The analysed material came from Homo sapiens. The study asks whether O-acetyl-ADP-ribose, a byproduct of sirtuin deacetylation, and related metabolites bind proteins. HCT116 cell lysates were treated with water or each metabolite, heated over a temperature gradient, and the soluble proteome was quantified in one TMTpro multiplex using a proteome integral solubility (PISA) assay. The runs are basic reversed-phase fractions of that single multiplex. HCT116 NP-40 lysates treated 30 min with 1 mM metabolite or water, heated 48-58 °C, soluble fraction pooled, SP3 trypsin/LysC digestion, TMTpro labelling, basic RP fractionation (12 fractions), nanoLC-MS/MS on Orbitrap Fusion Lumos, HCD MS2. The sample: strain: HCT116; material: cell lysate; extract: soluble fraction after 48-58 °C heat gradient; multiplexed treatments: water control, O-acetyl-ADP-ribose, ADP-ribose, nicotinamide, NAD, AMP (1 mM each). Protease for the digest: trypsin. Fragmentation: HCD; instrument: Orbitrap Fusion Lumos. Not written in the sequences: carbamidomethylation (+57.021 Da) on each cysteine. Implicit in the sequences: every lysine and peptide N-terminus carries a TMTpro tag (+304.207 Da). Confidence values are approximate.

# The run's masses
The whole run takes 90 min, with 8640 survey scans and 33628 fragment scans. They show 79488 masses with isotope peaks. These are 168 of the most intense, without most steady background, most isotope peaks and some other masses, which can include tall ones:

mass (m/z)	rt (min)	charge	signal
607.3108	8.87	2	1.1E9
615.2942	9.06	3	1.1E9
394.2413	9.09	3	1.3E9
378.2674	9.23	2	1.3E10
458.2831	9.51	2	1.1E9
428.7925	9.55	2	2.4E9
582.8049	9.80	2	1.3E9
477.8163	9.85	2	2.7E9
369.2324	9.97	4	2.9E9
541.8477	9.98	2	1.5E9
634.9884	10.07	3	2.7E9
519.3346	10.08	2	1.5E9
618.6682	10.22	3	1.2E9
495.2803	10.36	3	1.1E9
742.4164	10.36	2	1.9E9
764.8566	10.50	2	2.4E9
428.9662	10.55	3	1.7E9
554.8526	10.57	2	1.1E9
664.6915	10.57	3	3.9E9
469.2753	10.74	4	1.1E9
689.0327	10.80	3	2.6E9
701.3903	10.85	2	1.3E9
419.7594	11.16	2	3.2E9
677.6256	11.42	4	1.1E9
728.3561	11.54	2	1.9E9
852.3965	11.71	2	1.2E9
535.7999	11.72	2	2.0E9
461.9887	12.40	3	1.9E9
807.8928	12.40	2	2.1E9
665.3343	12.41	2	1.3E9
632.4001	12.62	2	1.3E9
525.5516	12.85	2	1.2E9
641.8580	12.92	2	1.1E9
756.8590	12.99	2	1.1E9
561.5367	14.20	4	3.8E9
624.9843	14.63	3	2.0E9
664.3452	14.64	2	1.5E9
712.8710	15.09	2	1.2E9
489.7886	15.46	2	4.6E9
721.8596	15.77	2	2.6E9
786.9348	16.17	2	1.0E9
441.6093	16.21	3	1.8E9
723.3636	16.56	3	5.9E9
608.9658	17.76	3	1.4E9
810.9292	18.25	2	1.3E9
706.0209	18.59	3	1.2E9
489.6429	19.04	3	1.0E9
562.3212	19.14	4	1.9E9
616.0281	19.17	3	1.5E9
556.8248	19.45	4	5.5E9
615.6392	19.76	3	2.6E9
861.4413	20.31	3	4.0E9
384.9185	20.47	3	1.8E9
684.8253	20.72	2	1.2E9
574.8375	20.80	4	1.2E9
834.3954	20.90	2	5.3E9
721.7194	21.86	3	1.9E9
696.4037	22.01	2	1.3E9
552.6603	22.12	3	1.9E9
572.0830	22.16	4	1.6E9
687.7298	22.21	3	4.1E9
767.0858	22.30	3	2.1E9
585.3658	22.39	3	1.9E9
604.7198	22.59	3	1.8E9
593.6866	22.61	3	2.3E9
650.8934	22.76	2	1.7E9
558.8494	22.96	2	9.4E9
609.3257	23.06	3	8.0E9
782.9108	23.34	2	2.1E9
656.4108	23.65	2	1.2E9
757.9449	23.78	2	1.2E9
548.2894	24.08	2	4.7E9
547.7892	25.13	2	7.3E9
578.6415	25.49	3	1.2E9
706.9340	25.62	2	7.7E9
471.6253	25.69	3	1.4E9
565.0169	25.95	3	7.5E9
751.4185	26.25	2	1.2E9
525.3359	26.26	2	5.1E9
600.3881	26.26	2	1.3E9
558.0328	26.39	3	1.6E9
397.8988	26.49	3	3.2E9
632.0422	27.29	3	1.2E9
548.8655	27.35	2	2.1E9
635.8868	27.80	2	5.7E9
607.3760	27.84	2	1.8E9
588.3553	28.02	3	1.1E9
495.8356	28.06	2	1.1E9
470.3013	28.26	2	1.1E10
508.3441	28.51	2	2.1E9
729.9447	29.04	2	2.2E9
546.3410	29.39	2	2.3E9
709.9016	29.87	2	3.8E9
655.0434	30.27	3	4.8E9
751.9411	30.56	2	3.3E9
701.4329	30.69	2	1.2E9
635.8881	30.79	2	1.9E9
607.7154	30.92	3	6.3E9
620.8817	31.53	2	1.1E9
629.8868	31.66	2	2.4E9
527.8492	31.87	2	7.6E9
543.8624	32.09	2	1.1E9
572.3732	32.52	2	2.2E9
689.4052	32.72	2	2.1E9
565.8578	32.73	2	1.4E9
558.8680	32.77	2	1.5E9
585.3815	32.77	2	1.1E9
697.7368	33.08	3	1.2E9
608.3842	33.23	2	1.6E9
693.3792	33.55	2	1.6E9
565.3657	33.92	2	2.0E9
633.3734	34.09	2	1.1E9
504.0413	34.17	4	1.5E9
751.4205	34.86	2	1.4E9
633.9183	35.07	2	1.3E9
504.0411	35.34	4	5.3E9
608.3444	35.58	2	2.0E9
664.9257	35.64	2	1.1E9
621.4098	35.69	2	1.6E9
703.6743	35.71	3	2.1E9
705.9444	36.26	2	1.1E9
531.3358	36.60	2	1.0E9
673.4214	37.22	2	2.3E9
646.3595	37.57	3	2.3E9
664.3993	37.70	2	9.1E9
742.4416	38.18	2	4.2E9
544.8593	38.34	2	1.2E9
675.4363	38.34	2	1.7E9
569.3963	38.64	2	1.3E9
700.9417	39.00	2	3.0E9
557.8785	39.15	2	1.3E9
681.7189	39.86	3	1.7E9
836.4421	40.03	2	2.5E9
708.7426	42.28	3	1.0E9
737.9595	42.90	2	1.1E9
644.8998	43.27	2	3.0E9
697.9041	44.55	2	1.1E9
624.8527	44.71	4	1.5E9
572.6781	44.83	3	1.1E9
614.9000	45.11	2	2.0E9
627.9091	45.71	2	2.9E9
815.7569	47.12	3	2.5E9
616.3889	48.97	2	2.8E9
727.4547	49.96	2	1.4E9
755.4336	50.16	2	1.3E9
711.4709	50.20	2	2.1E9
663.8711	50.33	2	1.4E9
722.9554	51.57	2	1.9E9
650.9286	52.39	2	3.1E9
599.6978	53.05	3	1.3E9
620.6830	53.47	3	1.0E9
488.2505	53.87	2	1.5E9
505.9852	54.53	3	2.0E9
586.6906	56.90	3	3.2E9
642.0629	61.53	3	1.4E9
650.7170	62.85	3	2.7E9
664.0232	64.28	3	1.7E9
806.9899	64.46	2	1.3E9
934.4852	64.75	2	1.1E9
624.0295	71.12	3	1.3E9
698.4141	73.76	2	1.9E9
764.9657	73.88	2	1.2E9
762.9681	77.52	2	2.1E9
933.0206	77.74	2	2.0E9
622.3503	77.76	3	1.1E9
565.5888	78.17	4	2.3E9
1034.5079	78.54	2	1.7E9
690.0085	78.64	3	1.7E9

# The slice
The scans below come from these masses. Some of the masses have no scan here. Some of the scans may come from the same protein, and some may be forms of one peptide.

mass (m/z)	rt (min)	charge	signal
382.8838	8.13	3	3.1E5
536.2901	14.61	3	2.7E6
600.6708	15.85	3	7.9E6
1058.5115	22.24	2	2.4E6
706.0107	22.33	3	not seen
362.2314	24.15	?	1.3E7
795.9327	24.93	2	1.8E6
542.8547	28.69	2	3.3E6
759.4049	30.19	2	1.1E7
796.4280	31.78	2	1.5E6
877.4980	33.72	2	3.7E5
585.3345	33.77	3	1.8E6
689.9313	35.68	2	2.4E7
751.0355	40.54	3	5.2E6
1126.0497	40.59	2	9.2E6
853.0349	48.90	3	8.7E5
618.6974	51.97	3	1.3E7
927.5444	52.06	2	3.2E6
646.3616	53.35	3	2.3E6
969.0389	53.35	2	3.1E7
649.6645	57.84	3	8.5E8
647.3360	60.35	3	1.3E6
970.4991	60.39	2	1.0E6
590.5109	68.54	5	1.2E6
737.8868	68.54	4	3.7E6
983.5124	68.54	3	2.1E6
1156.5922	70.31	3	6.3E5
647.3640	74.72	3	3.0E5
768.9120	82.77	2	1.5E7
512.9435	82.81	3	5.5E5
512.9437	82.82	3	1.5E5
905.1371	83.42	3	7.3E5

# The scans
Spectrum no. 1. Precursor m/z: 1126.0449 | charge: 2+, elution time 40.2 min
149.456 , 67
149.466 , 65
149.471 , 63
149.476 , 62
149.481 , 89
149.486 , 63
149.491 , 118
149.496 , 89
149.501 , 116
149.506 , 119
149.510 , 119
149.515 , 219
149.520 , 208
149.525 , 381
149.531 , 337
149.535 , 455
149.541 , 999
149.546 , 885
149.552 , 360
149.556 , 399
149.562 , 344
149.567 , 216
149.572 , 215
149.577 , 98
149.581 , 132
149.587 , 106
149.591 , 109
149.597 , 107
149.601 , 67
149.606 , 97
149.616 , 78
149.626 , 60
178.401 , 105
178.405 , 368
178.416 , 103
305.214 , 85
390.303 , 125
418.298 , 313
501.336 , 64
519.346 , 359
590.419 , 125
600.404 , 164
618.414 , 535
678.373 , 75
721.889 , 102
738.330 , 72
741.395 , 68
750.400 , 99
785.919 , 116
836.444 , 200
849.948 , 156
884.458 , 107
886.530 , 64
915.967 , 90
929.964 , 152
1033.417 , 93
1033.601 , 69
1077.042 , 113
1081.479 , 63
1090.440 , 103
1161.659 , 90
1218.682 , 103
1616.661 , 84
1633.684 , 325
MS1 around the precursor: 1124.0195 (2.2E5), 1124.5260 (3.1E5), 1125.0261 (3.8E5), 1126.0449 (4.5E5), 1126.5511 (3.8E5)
Proposed peptide: ITVPGNFQGHSGAQCITC [99%]
Source protein: FACT complex subunit SSRP1 (SSRP1, Q08945)
Peaks accounted for: 305.21 tag ion, 390.30 a1, 418.30 b1, 501.34 b2-H2O, 519.35 b2, 590.42 a3, 600.40 b3-H2O, 618.41 b3, 678.37 b10(2+), 721.89 b11(2+), 741.40 b12-H2O(2+), 750.40 b12(2+), 785.92 b13(2+), 849.95 b14(2+), 886.53 b6, 929.96 b15(2+), 1033.42 y9, 1033.60 b7, 1090.44 y10, 1161.66 b8, 1218.68 b9, 1616.66 y15-NH3, 1633.68 y15

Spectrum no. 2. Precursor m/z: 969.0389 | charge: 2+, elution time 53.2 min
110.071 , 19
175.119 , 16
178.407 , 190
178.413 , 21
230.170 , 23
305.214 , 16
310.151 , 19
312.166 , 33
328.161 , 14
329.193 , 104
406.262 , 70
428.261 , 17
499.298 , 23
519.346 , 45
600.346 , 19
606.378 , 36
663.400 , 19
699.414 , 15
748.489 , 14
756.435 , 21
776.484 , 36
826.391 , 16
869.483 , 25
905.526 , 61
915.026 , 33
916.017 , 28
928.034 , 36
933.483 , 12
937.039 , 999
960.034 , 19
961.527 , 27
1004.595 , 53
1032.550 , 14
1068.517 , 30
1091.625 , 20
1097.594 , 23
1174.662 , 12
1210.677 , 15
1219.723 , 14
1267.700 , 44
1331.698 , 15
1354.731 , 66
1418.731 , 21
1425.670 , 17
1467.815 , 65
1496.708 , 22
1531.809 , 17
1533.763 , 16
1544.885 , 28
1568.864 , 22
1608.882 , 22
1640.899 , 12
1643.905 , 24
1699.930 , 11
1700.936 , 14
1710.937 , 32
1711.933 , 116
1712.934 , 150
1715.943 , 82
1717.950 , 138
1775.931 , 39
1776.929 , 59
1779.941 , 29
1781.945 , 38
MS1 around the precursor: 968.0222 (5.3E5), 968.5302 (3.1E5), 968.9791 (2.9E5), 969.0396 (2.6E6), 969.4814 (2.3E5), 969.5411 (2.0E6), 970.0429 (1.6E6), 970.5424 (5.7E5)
Proposed peptide: TLSGLEVSM(ox)VTAVPGR [99%]
Source protein: Glutathione reductase, mitochondrial (GSR, P00390)
Peaks accounted for: 175.12 y1, 305.21 tag ion, 312.17 y3-NH3, 329.19 y3, 406.26 b1, 428.26 y4, 499.30 y5, 519.35 b2, 600.35 y6, 606.38 b3, 663.40 b4, 699.41 y7, 748.49 a5, 776.48 b5, 869.48 y9-CH4SO, 905.53 b6, 933.48 y9, 937.04 parent-CH4SO(2+), 960.03 parent-H2O(2+), 1004.60 b7, 1032.55 y10, 1091.63 b8, 1097.59 y11-CH4SO, 1174.66 b9-CH4SO, 1210.68 y12-CH4SO, 1267.70 y13-CH4SO, 1331.70 y13, 1354.73 y14-CH4SO, 1418.73 y14, 1467.82 y15-CH4SO, 1531.81 y15, 1544.89 b13-CH4SO, 1608.88 b13

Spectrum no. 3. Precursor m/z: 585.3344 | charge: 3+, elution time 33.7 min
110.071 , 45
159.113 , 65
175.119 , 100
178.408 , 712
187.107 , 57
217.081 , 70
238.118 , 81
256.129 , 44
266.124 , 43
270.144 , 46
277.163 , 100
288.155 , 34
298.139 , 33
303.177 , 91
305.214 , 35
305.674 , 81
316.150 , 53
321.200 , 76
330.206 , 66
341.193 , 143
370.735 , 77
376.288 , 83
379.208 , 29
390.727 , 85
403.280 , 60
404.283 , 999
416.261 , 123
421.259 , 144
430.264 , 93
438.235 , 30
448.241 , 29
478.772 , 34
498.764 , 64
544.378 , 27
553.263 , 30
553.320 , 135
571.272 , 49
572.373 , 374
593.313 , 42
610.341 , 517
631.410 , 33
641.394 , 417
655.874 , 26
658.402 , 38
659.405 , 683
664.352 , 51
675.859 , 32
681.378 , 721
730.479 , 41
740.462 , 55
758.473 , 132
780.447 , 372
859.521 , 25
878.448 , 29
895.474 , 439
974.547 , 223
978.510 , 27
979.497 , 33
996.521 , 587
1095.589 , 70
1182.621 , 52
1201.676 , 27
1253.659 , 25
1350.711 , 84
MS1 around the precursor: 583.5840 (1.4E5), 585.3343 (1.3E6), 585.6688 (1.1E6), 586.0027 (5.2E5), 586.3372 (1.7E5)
Proposed peptide: VPASVTDVAGHLQR [99%]
Source protein: Volume-regulated anion channel subunit LRRC8E (LRRC8E, Q6NSJ5)
Peaks accounted for: 110.07 imm. H, 159.11 int. SV-CO, 175.12 y1, 187.11 int. SV, 217.08 int. TD, 238.12 int. PAS-H2O, 256.13 int. PAS, 266.12 int. AGH, 270.14 int. SVT-H2O, 277.16 y4(2+), 288.16 int. SVT, 298.14 int. VTD-H2O, 303.18 y2, 305.21 tag ion, 305.67 y5(2+), 316.15 int. VTD, 341.19 y6(2+), 376.29 a1, 379.21 int. HLQ, 390.73 y7(2+), 404.28 b1, 416.26 y3, 448.24 y8(2+), 498.76 y9(2+), 544.38 a3, 553.32 y4, 571.27 int. PASVTD, 572.37 b3, 593.31 y5-NH3, 610.34 y5, 631.41 a4, 641.39 b4-H2O, 659.41 b4, 664.35 y6-NH3, 675.86 y13(2+), 681.38 y6, 730.48 a5, 740.46 b5-H2O, 758.47 b5, 780.45 y7, 859.52 b6, 878.45 y8-NH3, 895.47 y8, 974.55 b7, 978.51 y9-H2O, 979.50 y9-NH3, 996.52 y9, 1095.59 y10, 1182.62 y11, 1201.68 b10, 1253.66 y12, 1350.71 y13

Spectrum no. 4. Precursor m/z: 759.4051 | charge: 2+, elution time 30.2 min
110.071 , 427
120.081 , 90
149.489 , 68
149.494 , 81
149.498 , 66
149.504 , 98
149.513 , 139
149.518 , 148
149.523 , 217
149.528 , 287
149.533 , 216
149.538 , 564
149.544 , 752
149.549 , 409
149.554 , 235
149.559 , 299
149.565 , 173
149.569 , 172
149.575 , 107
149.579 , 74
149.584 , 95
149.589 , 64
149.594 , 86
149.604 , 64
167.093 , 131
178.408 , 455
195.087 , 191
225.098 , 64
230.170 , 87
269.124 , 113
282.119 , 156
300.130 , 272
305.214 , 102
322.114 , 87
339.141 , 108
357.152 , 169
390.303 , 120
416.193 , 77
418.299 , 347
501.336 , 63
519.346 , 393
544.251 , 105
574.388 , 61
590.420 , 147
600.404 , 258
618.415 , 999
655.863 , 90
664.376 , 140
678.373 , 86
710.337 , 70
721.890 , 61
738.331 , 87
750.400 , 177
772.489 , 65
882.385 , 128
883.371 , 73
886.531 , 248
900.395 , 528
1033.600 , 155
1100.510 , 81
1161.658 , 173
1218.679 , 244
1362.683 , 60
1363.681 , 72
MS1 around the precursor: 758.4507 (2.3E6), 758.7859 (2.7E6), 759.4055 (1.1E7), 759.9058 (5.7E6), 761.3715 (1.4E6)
Relative to scan 1, the neutral mass is about 733.28 Da lighter. Recurring here: that scan's b2, b3, b6, b7, b8, b9, b10(2+) and b11(2+). Shifted by that mass: that scan's y9 to 300.13 (y3 here), y10 to 357.15 (y4 here), y15 to 900.40 (y9 here).
Proposed peptide: ITVPGNFQGHSG [99%]
Source protein: FACT complex subunit SSRP1 (SSRP1, Q08945)
Peaks accounted for: 110.07 imm. H, 120.08 imm. F, 167.09 int. GH-CO, 195.09 int. GH, 225.10 int. HS, 269.12 int. PGN, 282.12 y3-H2O, 300.13 y3, 305.21 tag ion, 339.14 y4-H2O, 357.15 y4, 390.30 a1, 416.19 int. PGNF, 418.30 b1, 501.34 b2-H2O, 519.35 b2, 544.25 int. PGNFQ, 590.42 a3, 600.40 b3-H2O, 618.42 b3, 678.37 b10(2+), 721.89 b11(2+), 750.40 parent-H2O(2+), 772.49 b5, 882.39 y9-H2O, 883.37 y9-NH3, 886.53 b6, 900.40 y9, 1033.60 b7, 1100.51 y11, 1161.66 b8, 1218.68 b9

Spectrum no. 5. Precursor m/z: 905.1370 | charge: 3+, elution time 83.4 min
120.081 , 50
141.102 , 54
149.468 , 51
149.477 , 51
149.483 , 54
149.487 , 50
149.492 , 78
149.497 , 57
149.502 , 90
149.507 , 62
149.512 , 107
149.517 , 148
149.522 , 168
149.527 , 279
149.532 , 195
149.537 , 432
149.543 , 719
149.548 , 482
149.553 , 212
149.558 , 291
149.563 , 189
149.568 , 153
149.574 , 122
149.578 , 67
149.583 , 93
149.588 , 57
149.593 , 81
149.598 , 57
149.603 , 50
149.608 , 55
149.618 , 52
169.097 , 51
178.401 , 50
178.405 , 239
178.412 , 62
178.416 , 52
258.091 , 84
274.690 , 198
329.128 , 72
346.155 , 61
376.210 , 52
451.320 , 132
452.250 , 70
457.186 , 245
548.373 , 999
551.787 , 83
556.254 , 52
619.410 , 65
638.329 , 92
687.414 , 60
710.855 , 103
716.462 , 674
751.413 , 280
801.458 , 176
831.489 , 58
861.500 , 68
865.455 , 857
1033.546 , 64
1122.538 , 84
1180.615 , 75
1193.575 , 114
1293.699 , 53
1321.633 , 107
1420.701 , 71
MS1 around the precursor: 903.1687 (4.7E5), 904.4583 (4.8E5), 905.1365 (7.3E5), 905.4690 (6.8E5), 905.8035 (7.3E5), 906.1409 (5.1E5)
Proposed peptide: M(ox)WINPCAQVIFDSDPAPK [99%]
Source protein: RNA polymerase II-associated factor 1 homolog (PAF1, Q8N7H5)
Peaks accounted for: 120.08 imm. F, 274.69 y2(2+), 329.13 int. PCA, 451.32 y1, 452.25 b1, 457.19 int. PCAQ, 548.37 y2, 556.25 int. PCAQV, 619.41 y3, 638.33 b2, 687.41 b3-CH4SO, 716.46 y4, 751.41 b3, 801.46 b4-CH4SO, 831.49 y5, 865.46 b4, 1033.55 y7, 1122.54 b6, 1180.62 y8, 1193.58 b7, 1293.70 y9, 1321.63 b8, 1420.70 b9

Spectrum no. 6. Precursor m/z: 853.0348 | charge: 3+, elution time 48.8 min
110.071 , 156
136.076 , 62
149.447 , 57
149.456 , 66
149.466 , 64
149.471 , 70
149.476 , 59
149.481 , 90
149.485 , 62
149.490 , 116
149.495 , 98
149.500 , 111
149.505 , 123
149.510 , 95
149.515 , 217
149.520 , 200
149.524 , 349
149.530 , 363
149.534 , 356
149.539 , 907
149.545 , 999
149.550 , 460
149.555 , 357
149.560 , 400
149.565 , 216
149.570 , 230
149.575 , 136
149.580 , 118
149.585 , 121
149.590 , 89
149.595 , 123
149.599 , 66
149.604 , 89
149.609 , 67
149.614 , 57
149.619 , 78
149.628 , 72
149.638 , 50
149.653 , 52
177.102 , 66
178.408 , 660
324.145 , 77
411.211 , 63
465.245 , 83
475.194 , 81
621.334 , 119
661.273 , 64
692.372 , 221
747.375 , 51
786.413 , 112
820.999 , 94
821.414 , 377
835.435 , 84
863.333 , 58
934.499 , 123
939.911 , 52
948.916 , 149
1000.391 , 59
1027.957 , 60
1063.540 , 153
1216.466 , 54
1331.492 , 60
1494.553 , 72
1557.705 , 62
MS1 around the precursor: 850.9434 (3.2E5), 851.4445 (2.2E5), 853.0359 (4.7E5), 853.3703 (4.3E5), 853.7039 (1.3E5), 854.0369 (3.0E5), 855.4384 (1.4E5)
Proposed peptide: CVGAELEYDSEHSDWHGFD [99%]
Source protein: Adipose-secreted signaling protein (ADISSP, Q9GZN8)
Peaks accounted for: 110.07 imm. H, 136.08 imm. Y, 465.25 b1, 475.19 y4, 621.33 b3, 661.27 y5, 692.37 b4, 821.41 b5, 863.33 y7, 934.50 b6, 939.91 b14-H2O(2+), 948.92 b14(2+), 1000.39 y8, 1063.54 b7, 1216.47 y10, 1331.49 y11, 1494.55 y12, 1557.71 b11

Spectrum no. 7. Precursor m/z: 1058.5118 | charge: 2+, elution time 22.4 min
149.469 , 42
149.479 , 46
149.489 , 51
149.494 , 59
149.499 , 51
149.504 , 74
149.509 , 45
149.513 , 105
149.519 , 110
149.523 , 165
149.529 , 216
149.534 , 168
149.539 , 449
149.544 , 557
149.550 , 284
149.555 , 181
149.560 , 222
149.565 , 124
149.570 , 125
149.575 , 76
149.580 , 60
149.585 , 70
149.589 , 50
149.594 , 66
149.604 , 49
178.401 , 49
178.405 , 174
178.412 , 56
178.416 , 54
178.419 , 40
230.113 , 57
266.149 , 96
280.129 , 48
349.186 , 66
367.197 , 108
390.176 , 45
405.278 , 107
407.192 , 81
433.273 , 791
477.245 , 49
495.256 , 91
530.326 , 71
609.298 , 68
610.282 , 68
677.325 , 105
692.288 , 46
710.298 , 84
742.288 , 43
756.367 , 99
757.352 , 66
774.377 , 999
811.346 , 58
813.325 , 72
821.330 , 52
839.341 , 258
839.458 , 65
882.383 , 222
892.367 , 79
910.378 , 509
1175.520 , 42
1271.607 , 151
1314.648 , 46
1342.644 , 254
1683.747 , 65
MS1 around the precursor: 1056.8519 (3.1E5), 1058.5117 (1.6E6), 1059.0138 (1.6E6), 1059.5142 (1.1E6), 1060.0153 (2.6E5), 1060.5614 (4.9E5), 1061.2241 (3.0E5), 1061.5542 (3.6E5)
Proposed peptide: QPPPDSSEEAPPATQNF [90%]
Source protein: Serine/threonine-protein phosphatase 2A activator (PTPA, Q15257)
Peaks accounted for: 266.15 int. APP, 280.13 y2, 367.20 int. PPAT, 390.18 y3-H2O, 405.28 a1, 407.19 int. PPPD, 433.27 b1, 495.26 int. PPATQ, 530.33 b2, 609.30 int. PPATQN, 677.33 y6, 756.37 y7-H2O, 757.35 y7-NH3, 774.38 y7, 839.46 b5, 1271.61 b9, 1314.65 a10, 1342.64 b10, 1683.75 y16

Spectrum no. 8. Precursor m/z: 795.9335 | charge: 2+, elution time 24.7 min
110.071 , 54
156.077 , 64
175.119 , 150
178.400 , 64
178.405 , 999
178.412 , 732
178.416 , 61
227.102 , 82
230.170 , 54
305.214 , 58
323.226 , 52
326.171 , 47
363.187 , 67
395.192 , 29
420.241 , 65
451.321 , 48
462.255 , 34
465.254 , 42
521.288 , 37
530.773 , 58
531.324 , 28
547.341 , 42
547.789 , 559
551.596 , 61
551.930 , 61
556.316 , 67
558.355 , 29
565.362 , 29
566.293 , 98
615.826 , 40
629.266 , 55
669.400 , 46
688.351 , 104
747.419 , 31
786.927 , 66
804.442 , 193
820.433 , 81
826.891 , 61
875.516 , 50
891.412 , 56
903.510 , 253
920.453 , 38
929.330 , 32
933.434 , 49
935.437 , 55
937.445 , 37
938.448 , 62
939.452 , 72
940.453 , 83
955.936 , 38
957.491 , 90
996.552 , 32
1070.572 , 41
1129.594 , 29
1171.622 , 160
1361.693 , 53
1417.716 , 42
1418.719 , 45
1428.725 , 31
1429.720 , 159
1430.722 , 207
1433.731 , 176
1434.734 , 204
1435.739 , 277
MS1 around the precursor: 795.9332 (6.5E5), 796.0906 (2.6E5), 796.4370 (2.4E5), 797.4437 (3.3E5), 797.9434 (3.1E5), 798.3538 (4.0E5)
Proposed peptide: DTLHSAMAVVSR [99%]
Source protein: E3 ubiquitin-protein ligase HECTD1 (HECTD1, Q9ULT8)
Peaks accounted for: 110.07 imm. H, 175.12 y1, 305.21 tag ion, 420.24 b1, 465.25 b6(2+), 521.29 b2, 530.77 b7(2+), 531.32 y5, 566.29 b8(2+), 615.83 b9(2+), 786.93 parent-H2O(2+), 820.43 y8, 957.49 y9, 1070.57 y10, 1171.62 y11

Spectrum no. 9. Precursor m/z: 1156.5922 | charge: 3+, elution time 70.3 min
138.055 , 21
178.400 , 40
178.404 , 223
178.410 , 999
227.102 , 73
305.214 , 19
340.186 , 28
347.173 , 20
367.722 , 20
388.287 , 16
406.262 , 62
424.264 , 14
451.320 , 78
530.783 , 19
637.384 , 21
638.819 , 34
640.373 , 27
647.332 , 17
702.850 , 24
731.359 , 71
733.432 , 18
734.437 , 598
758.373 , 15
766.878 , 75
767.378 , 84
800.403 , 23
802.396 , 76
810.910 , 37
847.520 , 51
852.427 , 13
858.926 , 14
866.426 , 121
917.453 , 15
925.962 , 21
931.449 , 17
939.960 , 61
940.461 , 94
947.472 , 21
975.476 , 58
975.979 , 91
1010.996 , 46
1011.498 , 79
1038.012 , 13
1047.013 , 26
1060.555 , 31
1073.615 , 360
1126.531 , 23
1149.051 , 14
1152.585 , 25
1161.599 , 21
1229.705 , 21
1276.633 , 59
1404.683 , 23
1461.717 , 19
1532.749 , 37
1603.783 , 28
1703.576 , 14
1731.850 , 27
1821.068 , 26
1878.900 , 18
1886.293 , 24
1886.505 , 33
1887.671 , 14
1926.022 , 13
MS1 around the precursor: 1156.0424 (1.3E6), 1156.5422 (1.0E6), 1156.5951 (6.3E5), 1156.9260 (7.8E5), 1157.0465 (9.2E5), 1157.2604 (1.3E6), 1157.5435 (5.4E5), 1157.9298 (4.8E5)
Proposed peptide: TPHCFLTDQGAAQFAAAM(ox)GVPEIPGEK [99%]
Source protein: Isoaspartyl peptidase/L-asparaginase (ASRGL1, Q7L266)
Peaks accounted for: 227.10 int. PE, 305.21 tag ion, 340.19 int. PEI, 347.17 int. AQF, 367.72 y4(2+), 406.26 b1, 424.26 y5(2+), 451.32 y1, 530.78 b6(2+), 637.38 y3, 638.82 b8(2+), 640.37 b3, 702.85 b9(2+), 731.36 b10(2+), 734.44 y4, 766.88 b11(2+), 767.38 b11(2+) iso1, 800.40 b4, 802.40 b12(2+), 847.52 y5, 866.43 b13(2+), 931.45 b14-NH3(2+), 939.96 b14(2+), 940.46 b14(2+) iso1, 947.47 b5, 975.48 b15(2+), 975.98 b15(2+) iso1, 1011.00 b16(2+), 1011.50 b16(2+) iso1, 1038.01 b17-NH3(2+), 1060.56 b6, 1073.62 y7, 1161.60 b7, 1229.71 y9, 1276.63 b8, 1404.68 b9, 1461.72 b10, 1532.75 b11, 1603.78 b12, 1731.85 b13, 1878.90 b14

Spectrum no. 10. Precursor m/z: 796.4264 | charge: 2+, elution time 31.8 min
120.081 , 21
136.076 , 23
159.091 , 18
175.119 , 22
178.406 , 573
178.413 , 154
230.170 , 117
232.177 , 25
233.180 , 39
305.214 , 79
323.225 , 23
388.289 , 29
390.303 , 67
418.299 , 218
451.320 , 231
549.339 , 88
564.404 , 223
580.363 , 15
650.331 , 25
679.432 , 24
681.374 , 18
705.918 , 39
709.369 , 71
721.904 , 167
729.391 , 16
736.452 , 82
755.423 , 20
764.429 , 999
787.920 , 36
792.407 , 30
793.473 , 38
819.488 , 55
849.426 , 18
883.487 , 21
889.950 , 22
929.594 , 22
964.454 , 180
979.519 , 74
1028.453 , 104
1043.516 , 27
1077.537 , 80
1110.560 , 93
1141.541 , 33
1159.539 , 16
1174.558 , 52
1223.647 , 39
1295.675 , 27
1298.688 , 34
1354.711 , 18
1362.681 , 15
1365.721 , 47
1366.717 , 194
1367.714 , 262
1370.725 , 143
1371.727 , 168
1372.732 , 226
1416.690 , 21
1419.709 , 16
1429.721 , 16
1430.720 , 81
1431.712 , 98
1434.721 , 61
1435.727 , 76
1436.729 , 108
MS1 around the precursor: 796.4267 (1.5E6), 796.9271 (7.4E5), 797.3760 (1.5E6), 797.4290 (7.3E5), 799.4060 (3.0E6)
Proposed peptide: LMCM(ox)GDIK [99%]
Source protein: E3 ubiquitin-protein ligase HECTD1 (HECTD1, Q9ULT8)
Peaks accounted for: 305.21 tag ion, 390.30 a1, 418.30 b1, 451.32 y1, 549.34 b2, 564.40 y2, 679.43 y3, 681.37 a3, 709.37 b3, 736.45 y4, 764.43 parent-CH4SO(2+), 787.92 parent-NH3(2+), 792.41 b4-CH4SO, 819.49 y5-CH4SO, 849.43 b5-CH4SO, 883.49 y5, 964.45 b6-CH4SO, 979.52 y6-CH4SO, 1028.45 b6, 1043.52 y6, 1077.54 b7-CH4SO, 1110.56 y7-CH4SO, 1141.54 b7, 1174.56 y7

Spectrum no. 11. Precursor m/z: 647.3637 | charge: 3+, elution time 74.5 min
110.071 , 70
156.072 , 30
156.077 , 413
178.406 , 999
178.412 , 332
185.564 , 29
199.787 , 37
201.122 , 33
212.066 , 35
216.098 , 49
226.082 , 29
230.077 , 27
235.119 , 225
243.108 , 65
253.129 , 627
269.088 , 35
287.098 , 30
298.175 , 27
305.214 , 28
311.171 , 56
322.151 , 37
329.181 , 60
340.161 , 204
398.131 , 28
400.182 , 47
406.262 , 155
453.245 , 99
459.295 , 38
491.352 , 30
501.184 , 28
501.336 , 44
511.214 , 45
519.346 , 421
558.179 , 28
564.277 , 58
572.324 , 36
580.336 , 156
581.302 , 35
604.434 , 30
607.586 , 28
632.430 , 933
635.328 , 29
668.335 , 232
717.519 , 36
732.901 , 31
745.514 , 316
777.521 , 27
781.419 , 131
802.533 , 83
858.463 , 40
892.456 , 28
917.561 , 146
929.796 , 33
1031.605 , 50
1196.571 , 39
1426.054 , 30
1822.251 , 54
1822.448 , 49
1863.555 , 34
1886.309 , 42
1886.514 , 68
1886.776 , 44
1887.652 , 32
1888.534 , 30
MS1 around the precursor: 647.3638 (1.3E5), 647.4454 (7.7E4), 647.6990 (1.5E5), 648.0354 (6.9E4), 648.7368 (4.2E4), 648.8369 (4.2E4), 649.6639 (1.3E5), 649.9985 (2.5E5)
Proposed peptide: TLLLGDNQLSQLSPH [99%]
Source protein: Volume-regulated anion channel subunit LRRC8E (LRRC8E, Q6NSJ5)
Peaks accounted for: 110.07 imm. H, 156.08 y1, 201.12 int. LS, 216.10 int. SQ, 230.08 int. DN, 235.12 y2-H2O, 243.11 int. NQ, 253.13 y2, 287.10 int. GDN, 298.18 int. LSP, 305.21 tag ion, 311.17 int. QLS-H2O, 322.15 y3-H2O, 329.18 int. QLS, 340.16 y3, 400.18 int. LGDN, 406.26 b1, 453.25 y4, 491.35 a2, 501.34 b2-H2O, 519.35 b2, 564.28 y5-NH3, 581.30 y5, 604.43 a3, 632.43 b3, 668.34 y6, 717.52 a4, 745.51 b4, 781.42 y7, 802.53 b5, 892.46 y8-NH3, 917.56 b6, 1031.61 b7

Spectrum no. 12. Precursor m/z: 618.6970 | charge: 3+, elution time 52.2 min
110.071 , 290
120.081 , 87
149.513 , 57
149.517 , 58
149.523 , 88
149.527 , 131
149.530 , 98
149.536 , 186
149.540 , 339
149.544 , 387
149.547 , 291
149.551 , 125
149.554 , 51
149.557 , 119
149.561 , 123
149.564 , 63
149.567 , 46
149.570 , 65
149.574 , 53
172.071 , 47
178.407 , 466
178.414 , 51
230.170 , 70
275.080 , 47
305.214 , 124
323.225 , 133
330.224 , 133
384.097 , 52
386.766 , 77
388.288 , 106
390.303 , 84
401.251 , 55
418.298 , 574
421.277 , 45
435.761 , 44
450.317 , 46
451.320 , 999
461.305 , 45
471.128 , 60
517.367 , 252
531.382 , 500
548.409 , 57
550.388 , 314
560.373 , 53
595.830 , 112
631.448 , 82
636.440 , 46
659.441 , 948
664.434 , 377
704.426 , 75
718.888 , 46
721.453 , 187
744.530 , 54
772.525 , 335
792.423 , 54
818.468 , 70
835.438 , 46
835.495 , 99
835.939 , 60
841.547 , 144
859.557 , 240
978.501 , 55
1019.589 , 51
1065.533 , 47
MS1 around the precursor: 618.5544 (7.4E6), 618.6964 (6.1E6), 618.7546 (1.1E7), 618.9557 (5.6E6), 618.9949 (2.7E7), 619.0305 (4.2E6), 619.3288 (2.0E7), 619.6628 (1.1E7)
Proposed peptide: LLQLSCNGNVK [99%]
Source protein: E3 ubiquitin-protein ligase HECTD1 (HECTD1, Q9ULT8)
Peaks accounted for: 172.07 int. NG, 275.08 int. CN, 305.21 tag ion, 390.30 a1, 418.30 b1, 451.32 y1, 531.38 b2, 550.39 y2, 631.45 a3, 659.44 b3, 664.43 y3, 704.43 y4-NH3, 721.45 y4, 744.53 a4, 772.53 b4, 818.47 y5-NH3, 835.50 y5, 841.55 b5-H2O, 859.56 b5, 978.50 y6-NH3, 1019.59 b6, 1065.53 y7-NH3

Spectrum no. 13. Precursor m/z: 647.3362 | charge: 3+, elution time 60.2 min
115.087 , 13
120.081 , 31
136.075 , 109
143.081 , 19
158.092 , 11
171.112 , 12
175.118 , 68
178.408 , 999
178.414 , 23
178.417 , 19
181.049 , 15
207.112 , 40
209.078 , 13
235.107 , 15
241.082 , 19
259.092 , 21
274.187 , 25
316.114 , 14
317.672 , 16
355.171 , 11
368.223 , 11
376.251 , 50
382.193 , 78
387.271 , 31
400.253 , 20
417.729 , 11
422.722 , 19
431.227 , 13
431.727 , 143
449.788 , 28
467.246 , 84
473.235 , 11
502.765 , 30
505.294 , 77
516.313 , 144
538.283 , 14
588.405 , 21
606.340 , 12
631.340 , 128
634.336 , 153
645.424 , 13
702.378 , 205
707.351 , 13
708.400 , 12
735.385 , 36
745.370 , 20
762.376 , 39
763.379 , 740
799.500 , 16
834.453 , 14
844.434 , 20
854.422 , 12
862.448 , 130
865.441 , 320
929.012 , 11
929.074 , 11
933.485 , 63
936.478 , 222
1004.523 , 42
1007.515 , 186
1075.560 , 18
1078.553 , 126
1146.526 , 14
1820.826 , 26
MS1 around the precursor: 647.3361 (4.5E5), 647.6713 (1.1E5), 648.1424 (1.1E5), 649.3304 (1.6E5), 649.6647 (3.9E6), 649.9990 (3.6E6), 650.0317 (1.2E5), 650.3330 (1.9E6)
Proposed peptide: AEEEVAAAYADELVR [99%]
Source protein: E3 ubiquitin-protein ligase RNF216 (RNF216, Q9NWF9)
Peaks accounted for: 115.09 int. AA-CO, 136.08 imm. Y, 143.08 int. AA, 158.09 y1-NH3, 171.11 int. VA, 175.12 y1, 207.11 int. AY-CO, 235.11 int. AY, 241.08 int. EE-H2O, 259.09 int. EE, 274.19 y2, 316.11 int. ADE, 376.25 b1, 387.27 y3, 505.29 b2, 516.31 y4, 606.34 a3, 631.34 y5, 634.34 b3, 702.38 y6, 735.39 a4, 745.37 b4-H2O, 763.38 b4, 834.45 a5, 844.43 b5-H2O, 862.45 b5, 865.44 y7, 933.49 b6, 936.48 y8, 1004.52 b7, 1007.52 y9, 1075.56 b8, 1078.55 y10

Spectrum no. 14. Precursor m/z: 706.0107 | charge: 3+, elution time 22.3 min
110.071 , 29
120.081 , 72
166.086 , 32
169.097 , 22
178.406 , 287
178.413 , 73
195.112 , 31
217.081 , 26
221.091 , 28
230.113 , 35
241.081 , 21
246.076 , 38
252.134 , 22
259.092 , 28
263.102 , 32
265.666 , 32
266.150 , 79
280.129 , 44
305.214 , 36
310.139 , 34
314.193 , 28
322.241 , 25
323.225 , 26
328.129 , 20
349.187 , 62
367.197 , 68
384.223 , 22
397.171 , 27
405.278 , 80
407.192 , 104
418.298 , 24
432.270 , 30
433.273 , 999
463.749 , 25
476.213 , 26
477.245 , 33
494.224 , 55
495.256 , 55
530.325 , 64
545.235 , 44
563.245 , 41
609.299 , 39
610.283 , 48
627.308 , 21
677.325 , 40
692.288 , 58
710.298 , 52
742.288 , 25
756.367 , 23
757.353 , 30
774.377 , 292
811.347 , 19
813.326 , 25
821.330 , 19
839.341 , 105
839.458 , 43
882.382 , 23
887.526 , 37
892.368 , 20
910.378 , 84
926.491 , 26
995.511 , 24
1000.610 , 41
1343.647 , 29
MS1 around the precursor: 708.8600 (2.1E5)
The same neutral mass as scan 7, in a different charge state and at about the same time. Recurring here: that scan's b1, b2, b5, y2, y6 and y7.
Proposed peptide: QPPPDSSEEAPPATQNF [99%]
Source protein: Serine/threonine-protein phosphatase 2A activator (PTPA, Q15257)
Peaks accounted for: 120.08 imm. F, 166.09 y1, 169.10 int. AP, 195.11 int. PP, 217.08 int. SE, 230.11 int. TQ, 241.08 int. EE-H2O, 259.09 int. EE, 263.10 y2-NH3, 266.15 int. APP, 280.13 y2, 305.21 tag ion, 310.14 int. PPD, 367.20 int. PPAT, 397.17 int. PPDS, 405.28 a1, 407.19 int. PPPD, 433.27 b1, 494.22 int. PPPDS, 495.26 int. PPATQ, 530.33 b2, 563.25 y5-NH3, 609.30 int. PPATQN, 677.33 y6, 756.37 y7-H2O, 757.35 y7-NH3, 774.38 y7, 839.46 b5, 926.49 b6, 995.51 b7-H2O

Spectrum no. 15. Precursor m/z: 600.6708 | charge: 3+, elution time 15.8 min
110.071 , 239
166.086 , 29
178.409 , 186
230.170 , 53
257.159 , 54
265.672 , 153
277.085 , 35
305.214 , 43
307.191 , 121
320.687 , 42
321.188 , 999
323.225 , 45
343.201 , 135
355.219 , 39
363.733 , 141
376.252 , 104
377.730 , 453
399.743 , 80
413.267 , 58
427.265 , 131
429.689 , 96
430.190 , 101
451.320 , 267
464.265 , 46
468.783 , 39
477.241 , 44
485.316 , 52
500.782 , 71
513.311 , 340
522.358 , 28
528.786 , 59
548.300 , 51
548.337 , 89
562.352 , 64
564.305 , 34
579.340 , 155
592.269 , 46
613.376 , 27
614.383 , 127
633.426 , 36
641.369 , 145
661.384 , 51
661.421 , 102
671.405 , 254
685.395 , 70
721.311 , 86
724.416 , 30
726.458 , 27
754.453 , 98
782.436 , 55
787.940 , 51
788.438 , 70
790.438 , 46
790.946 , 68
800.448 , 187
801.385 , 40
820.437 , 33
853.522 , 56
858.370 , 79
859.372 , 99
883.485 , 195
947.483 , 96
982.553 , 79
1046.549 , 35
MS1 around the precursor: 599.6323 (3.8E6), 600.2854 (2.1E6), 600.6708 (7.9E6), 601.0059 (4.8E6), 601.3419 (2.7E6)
Proposed peptide: AHQLVM(ox)EGYK [99%]
Source protein: Serine/threonine-protein phosphatase 4 catalytic subunit (PPP4C, P60510)
Peaks accounted for: 110.07 imm. H, 257.16 b2(2+), 277.09 int. M(ox)E, 305.21 tag ion, 321.19 b3(2+), 376.25 b1, 377.73 b4(2+), 427.27 b5(2+), 451.32 y1, 485.32 a2, 500.78 b6(2+), 513.31 b2, 579.34 parent-CH4SO(3+), 613.38 a3, 614.38 y2, 641.37 b3, 671.41 y3, 726.46 a4, 754.45 b4, 782.44 y4-H2O, 800.45 y4, 853.52 b5, 883.49 y5-CH4SO, 947.48 y5, 982.55 b6-H2O, 1046.55 y6

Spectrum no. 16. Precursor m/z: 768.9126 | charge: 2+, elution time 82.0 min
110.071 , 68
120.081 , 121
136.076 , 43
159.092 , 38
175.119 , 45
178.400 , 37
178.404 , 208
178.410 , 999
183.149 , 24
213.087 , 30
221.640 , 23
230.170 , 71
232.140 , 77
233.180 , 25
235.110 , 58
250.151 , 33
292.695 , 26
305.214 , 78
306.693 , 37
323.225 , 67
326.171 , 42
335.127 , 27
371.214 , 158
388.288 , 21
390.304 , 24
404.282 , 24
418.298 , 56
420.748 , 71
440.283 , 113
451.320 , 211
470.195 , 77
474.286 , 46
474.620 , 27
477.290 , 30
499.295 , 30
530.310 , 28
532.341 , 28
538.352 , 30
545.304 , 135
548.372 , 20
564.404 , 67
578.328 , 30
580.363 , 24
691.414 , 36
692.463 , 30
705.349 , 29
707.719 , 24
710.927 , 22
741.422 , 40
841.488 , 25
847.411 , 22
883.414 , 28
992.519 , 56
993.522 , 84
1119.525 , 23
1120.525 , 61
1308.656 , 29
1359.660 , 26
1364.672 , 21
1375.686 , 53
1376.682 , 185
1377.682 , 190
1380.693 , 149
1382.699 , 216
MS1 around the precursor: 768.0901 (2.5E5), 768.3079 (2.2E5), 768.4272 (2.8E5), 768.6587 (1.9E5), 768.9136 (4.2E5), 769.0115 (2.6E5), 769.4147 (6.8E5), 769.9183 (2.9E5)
Proposed peptide: LCLWDLAEGR [90%]
Source protein: Guanine nucleotide-binding protein subunit beta-like protein 1 (GNB1L, Q9BYB4)
Peaks accounted for: 159.09 imm. W, 175.12 y1, 232.14 y2, 305.21 tag ion, 390.30 a1, 418.30 b1, 545.30 y5, 578.33 b2, 691.41 b3, 992.52 b5, 1119.53 y9

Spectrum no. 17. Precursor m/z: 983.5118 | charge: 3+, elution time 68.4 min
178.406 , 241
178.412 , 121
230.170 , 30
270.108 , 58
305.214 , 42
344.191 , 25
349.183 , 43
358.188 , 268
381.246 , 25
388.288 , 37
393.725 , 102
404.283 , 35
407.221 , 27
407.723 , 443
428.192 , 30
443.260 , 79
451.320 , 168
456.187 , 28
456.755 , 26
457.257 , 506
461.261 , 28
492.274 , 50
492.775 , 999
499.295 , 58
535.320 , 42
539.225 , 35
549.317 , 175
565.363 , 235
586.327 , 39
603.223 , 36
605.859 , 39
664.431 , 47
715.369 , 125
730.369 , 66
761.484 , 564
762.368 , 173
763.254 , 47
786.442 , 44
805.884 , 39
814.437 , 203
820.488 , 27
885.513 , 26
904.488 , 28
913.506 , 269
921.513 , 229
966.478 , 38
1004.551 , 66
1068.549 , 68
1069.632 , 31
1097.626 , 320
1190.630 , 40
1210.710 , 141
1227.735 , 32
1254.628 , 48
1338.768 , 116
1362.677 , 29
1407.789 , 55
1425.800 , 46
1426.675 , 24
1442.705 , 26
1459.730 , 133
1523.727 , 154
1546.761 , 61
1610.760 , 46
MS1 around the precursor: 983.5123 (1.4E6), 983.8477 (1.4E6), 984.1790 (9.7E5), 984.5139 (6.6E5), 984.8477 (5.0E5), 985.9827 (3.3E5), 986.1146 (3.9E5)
Proposed peptide: GHSEVVAILQSPGDWM(ox)CPVNK [99%]
Source protein: E3 ubiquitin-protein ligase HECTD1 (HECTD1, Q9ULT8)
Peaks accounted for: 270.11 int. PGD, 305.21 tag ion, 349.18 b4-H2O(2+), 358.19 b4(2+), 381.25 y4(2+), 407.72 b5(2+), 451.32 y1, 456.19 int. PGDW, 457.26 b6(2+), 461.26 y5(2+), 492.78 b7(2+), 499.30 b2, 549.32 b8(2+), 565.36 y2, 586.33 b3, 603.22 int. PGDWM(ox), 605.86 b9(2+), 664.43 y3, 715.37 b4, 730.37 y10-CH4SO(2+), 761.48 y4, 762.37 y10(2+), 763.25 int. PGDWM(ox)C, 786.44 a5, 805.88 y11(2+), 814.44 b5, 885.51 a6, 904.49 y5-NH3, 913.51 b6, 921.51 y5, 1004.55 y6-CH4SO, 1068.55 y6, 1069.63 a8, 1097.63 b8, 1190.63 y7-CH4SO, 1210.71 b9, 1254.63 y7, 1338.77 b10, 1362.68 y9-CH4SO, 1407.79 b11-H2O, 1425.80 b11, 1426.68 y9, 1459.73 y10-CH4SO, 1523.73 y10, 1546.76 y11-CH4SO, 1610.76 y11

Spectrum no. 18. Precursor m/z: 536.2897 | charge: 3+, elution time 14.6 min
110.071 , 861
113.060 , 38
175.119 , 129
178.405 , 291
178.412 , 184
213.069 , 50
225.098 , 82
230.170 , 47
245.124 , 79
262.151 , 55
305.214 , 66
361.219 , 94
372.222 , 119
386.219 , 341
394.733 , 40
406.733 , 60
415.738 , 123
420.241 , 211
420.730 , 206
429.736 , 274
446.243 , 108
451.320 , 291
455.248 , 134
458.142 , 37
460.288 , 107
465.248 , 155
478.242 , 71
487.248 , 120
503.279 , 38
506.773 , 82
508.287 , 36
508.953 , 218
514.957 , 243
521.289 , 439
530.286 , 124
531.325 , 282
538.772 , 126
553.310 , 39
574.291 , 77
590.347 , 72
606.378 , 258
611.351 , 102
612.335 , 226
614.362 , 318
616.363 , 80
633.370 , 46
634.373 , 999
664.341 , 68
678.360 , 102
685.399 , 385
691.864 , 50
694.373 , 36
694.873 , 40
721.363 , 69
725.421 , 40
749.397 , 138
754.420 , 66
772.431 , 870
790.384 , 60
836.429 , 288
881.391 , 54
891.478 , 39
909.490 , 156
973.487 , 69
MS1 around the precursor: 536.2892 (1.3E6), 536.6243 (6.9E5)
Compared with scan 8, this peptide measures about 15.99 Da heavier. The peaks in common include scan 8's b1, b2, y1 and y5. Moved by the same mass, divided by the ion's charge: scan 8's b7(2+) to 538.77, b8(2+) to 574.29, y8 to 836.43, y9 to 973.49.
Proposed peptide: DTLHSAM(ox)AVVSR [99%]
Source protein: E3 ubiquitin-protein ligase HECTD1 (HECTD1, Q9ULT8)
Peaks accounted for: 110.07 imm. H, 175.12 y1, 225.10 int. HS, 245.12 y2-NH3, 262.15 y2, 305.21 tag ion, 361.22 y3, 386.22 b4(2+), 420.24 b1, 420.73 b5-H2O(2+), 429.74 b5(2+), 455.25 y9-CH4SO(2+), 460.29 y4, 478.24 y9-H2O(2+), 487.25 y9(2+), 503.28 b2-H2O, 514.96 parent-CH4SO(3+), 521.29 b2, 530.29 parent-H2O(3+), 531.33 y5, 538.77 b7(2+), 574.29 b8(2+), 606.38 a3, 614.36 y6-CH4SO, 616.36 b3-H2O, 634.37 b3, 678.36 y6, 685.40 y7-CH4SO, 749.40 y7, 772.43 y8-CH4SO, 836.43 y8, 909.49 y9-CH4SO, 973.49 y9

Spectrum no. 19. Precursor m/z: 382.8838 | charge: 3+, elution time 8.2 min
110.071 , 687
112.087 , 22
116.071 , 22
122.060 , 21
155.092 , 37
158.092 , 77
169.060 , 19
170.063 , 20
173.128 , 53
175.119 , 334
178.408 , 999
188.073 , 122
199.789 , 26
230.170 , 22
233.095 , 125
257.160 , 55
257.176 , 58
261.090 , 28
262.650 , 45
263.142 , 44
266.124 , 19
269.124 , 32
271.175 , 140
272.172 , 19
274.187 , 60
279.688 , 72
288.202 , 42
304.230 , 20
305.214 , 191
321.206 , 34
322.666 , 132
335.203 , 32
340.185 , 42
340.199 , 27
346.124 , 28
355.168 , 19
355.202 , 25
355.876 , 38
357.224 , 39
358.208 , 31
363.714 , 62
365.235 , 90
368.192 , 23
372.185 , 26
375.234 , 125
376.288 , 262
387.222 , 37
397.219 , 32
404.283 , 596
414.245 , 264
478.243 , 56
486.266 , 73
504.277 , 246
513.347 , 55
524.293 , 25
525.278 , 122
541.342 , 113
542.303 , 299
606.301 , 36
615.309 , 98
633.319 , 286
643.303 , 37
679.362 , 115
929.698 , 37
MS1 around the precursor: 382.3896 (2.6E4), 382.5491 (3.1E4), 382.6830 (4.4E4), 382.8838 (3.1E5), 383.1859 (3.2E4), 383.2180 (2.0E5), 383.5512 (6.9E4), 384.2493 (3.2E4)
Proposed peptide: VHQGM(ox)VR [99%]
Source protein: Isoaspartyl peptidase/L-asparaginase (ASRGL1, Q7L266)
Peaks accounted for: 110.07 imm. H, 112.09 imm. R-NH3, 158.09 y1-NH3, 175.12 y1, 257.16 y2-NH3, 271.18 b2(2+), 274.19 y2, 305.21 tag ion, 335.20 b3(2+), 340.19 y6-CH4SO(2+), 355.20 b4-NH3(2+), 357.22 y3-CH4SO, 363.71 b4(2+), 372.19 y6(2+), 376.29 a1, 404.28 b1, 414.25 y4-CH4SO, 478.24 y4, 513.35 a2, 541.34 b2, 542.30 y5-CH4SO, 606.30 y5, 679.36 y6-CH4SO

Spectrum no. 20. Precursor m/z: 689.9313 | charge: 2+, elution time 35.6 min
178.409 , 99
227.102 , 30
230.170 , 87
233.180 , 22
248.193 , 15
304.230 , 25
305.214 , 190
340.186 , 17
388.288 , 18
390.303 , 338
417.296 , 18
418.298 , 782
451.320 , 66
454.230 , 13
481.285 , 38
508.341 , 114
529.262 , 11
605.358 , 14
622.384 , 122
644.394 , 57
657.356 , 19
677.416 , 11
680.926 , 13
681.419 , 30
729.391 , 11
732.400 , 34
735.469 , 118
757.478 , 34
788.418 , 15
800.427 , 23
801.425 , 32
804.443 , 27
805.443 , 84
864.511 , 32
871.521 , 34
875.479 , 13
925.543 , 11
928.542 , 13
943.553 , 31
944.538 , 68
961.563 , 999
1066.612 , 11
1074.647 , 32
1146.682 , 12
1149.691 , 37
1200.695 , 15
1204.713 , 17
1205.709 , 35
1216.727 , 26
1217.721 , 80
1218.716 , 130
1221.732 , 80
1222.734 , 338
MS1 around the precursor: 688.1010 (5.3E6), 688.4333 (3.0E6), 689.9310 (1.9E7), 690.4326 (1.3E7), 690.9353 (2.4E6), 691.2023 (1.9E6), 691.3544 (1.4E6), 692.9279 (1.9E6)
Proposed peptide: LPEAAAAK [80%]
Source protein: E3 ubiquitin-protein ligase MARCHF11 (MARCHF11, A6NNE9), if the peptide is right
Peaks accounted for: 227.10 int. PE, 305.21 tag ion, 390.30 a1, 418.30 b1, 451.32 y1, 481.29 y7(2+), 644.39 b3, 680.93 parent-H2O(2+), 681.42 parent-NH3(2+), 735.47 y5, 864.51 y6, 928.54 b7, 943.55 y7-H2O, 944.54 y7-NH3, 961.56 y7

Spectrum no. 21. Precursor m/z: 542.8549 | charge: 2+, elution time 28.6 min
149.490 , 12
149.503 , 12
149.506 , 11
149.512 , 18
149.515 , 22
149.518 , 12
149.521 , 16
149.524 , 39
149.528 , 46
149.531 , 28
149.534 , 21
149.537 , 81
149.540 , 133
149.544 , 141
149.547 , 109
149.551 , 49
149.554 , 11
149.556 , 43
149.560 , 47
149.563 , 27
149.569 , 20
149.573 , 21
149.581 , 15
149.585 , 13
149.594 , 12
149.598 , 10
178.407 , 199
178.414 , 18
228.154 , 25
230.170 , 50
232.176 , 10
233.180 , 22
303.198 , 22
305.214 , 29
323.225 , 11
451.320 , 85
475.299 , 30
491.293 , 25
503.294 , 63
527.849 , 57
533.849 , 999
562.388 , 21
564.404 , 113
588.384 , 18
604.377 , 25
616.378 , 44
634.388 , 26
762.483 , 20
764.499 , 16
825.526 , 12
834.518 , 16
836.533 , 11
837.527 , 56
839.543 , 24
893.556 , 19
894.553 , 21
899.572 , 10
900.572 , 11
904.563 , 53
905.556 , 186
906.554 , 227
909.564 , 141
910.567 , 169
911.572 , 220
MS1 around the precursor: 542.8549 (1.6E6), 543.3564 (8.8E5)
Proposed peptide: unknown

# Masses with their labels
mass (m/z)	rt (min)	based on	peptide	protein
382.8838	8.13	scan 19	VHQGM(ox)VR	ASRGL1
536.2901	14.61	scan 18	DTLHSAM(ox)AVVSR	HECTD1
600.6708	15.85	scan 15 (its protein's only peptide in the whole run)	AHQLVM(ox)EGYK	PPP4C (rests on one peptide)
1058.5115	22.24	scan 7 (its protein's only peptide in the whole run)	QPPPDSSEEAPPATQNF	PTPA (rests on one peptide)
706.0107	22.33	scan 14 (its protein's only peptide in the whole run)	QPPPDSSEEAPPATQNF	PTPA (rests on one peptide)
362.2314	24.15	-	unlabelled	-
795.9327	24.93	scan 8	DTLHSAMAVVSR	HECTD1
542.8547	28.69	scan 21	unlabelled	-
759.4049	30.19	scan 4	ITVPGNFQGHSG	SSRP1
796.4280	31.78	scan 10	LMCM(ox)GDIK	HECTD1
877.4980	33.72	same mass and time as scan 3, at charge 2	VPASVTDVAGHLQR	LRRC8E
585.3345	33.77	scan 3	VPASVTDVAGHLQR	LRRC8E
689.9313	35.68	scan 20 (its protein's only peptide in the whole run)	LPEAAAAK (uncertain)	MARCHF11, if the peptide is right (rests on one peptide)
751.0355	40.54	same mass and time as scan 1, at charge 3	ITVPGNFQGHSGAQCITC	SSRP1
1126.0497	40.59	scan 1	ITVPGNFQGHSGAQCITC	SSRP1
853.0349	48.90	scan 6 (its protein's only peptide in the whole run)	CVGAELEYDSEHSDWHGFD	ADISSP (rests on one peptide)
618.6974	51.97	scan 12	LLQLSCNGNVK	HECTD1
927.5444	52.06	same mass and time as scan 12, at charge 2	LLQLSCNGNVK	HECTD1
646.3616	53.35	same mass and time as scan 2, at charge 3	TLSGLEVSM(ox)VTAVPGR	GSR
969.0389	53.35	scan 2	TLSGLEVSM(ox)VTAVPGR	GSR
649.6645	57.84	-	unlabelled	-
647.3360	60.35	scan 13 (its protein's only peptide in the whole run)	AEEEVAAAYADELVR	RNF216 (rests on one peptide)
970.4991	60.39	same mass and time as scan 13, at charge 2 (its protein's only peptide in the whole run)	AEEEVAAAYADELVR	RNF216 (rests on one peptide)
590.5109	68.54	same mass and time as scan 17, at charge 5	GHSEVVAILQSPGDWM(ox)CPVNK	HECTD1
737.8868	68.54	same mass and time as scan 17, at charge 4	GHSEVVAILQSPGDWM(ox)CPVNK	HECTD1
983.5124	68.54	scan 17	GHSEVVAILQSPGDWM(ox)CPVNK	HECTD1
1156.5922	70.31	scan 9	TPHCFLTDQGAAQFAAAM(ox)GVPEIPGEK	ASRGL1
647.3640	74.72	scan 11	TLLLGDNQLSQLSPH	LRRC8E
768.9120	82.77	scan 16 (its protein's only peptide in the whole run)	LCLWDLAEGR	GNB1L (rests on one peptide)
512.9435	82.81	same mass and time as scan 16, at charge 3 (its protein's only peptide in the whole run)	LCLWDLAEGR	GNB1L (rests on one peptide)
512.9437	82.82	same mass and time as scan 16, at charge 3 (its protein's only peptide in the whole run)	LCLWDLAEGR	GNB1L (rests on one peptide)
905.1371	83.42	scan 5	M(ox)WINPCAQVIFDSDPAPK	PAF1

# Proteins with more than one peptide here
- Scans 1 and 4: 2 peptides of FACT complex subunit SSRP1 (SSRP1, Q08945). These scans cover residues 326-343 of its 709 residues.
- Scans 3 and 11: 2 peptides of Volume-regulated anion channel subunit LRRC8E (LRRC8E, Q6NSJ5). These scans cover residues 549-562 and 726-740 of its 796 residues.
- Scans 8, 10, 12, 17 and 18: 4 peptides of E3 ubiquitin-protein ligase HECTD1 (HECTD1, Q9ULT8). These scans cover residues 161-172, 471-491, 1850-1860 and 2273-2280 of its 2610 residues.
- Scans 9 and 19: 2 peptides of Isoaspartyl peptidase/L-asparaginase (ASRGL1, Q7L266). These scans cover residues 23-29 and 112-138 of its 308 residues.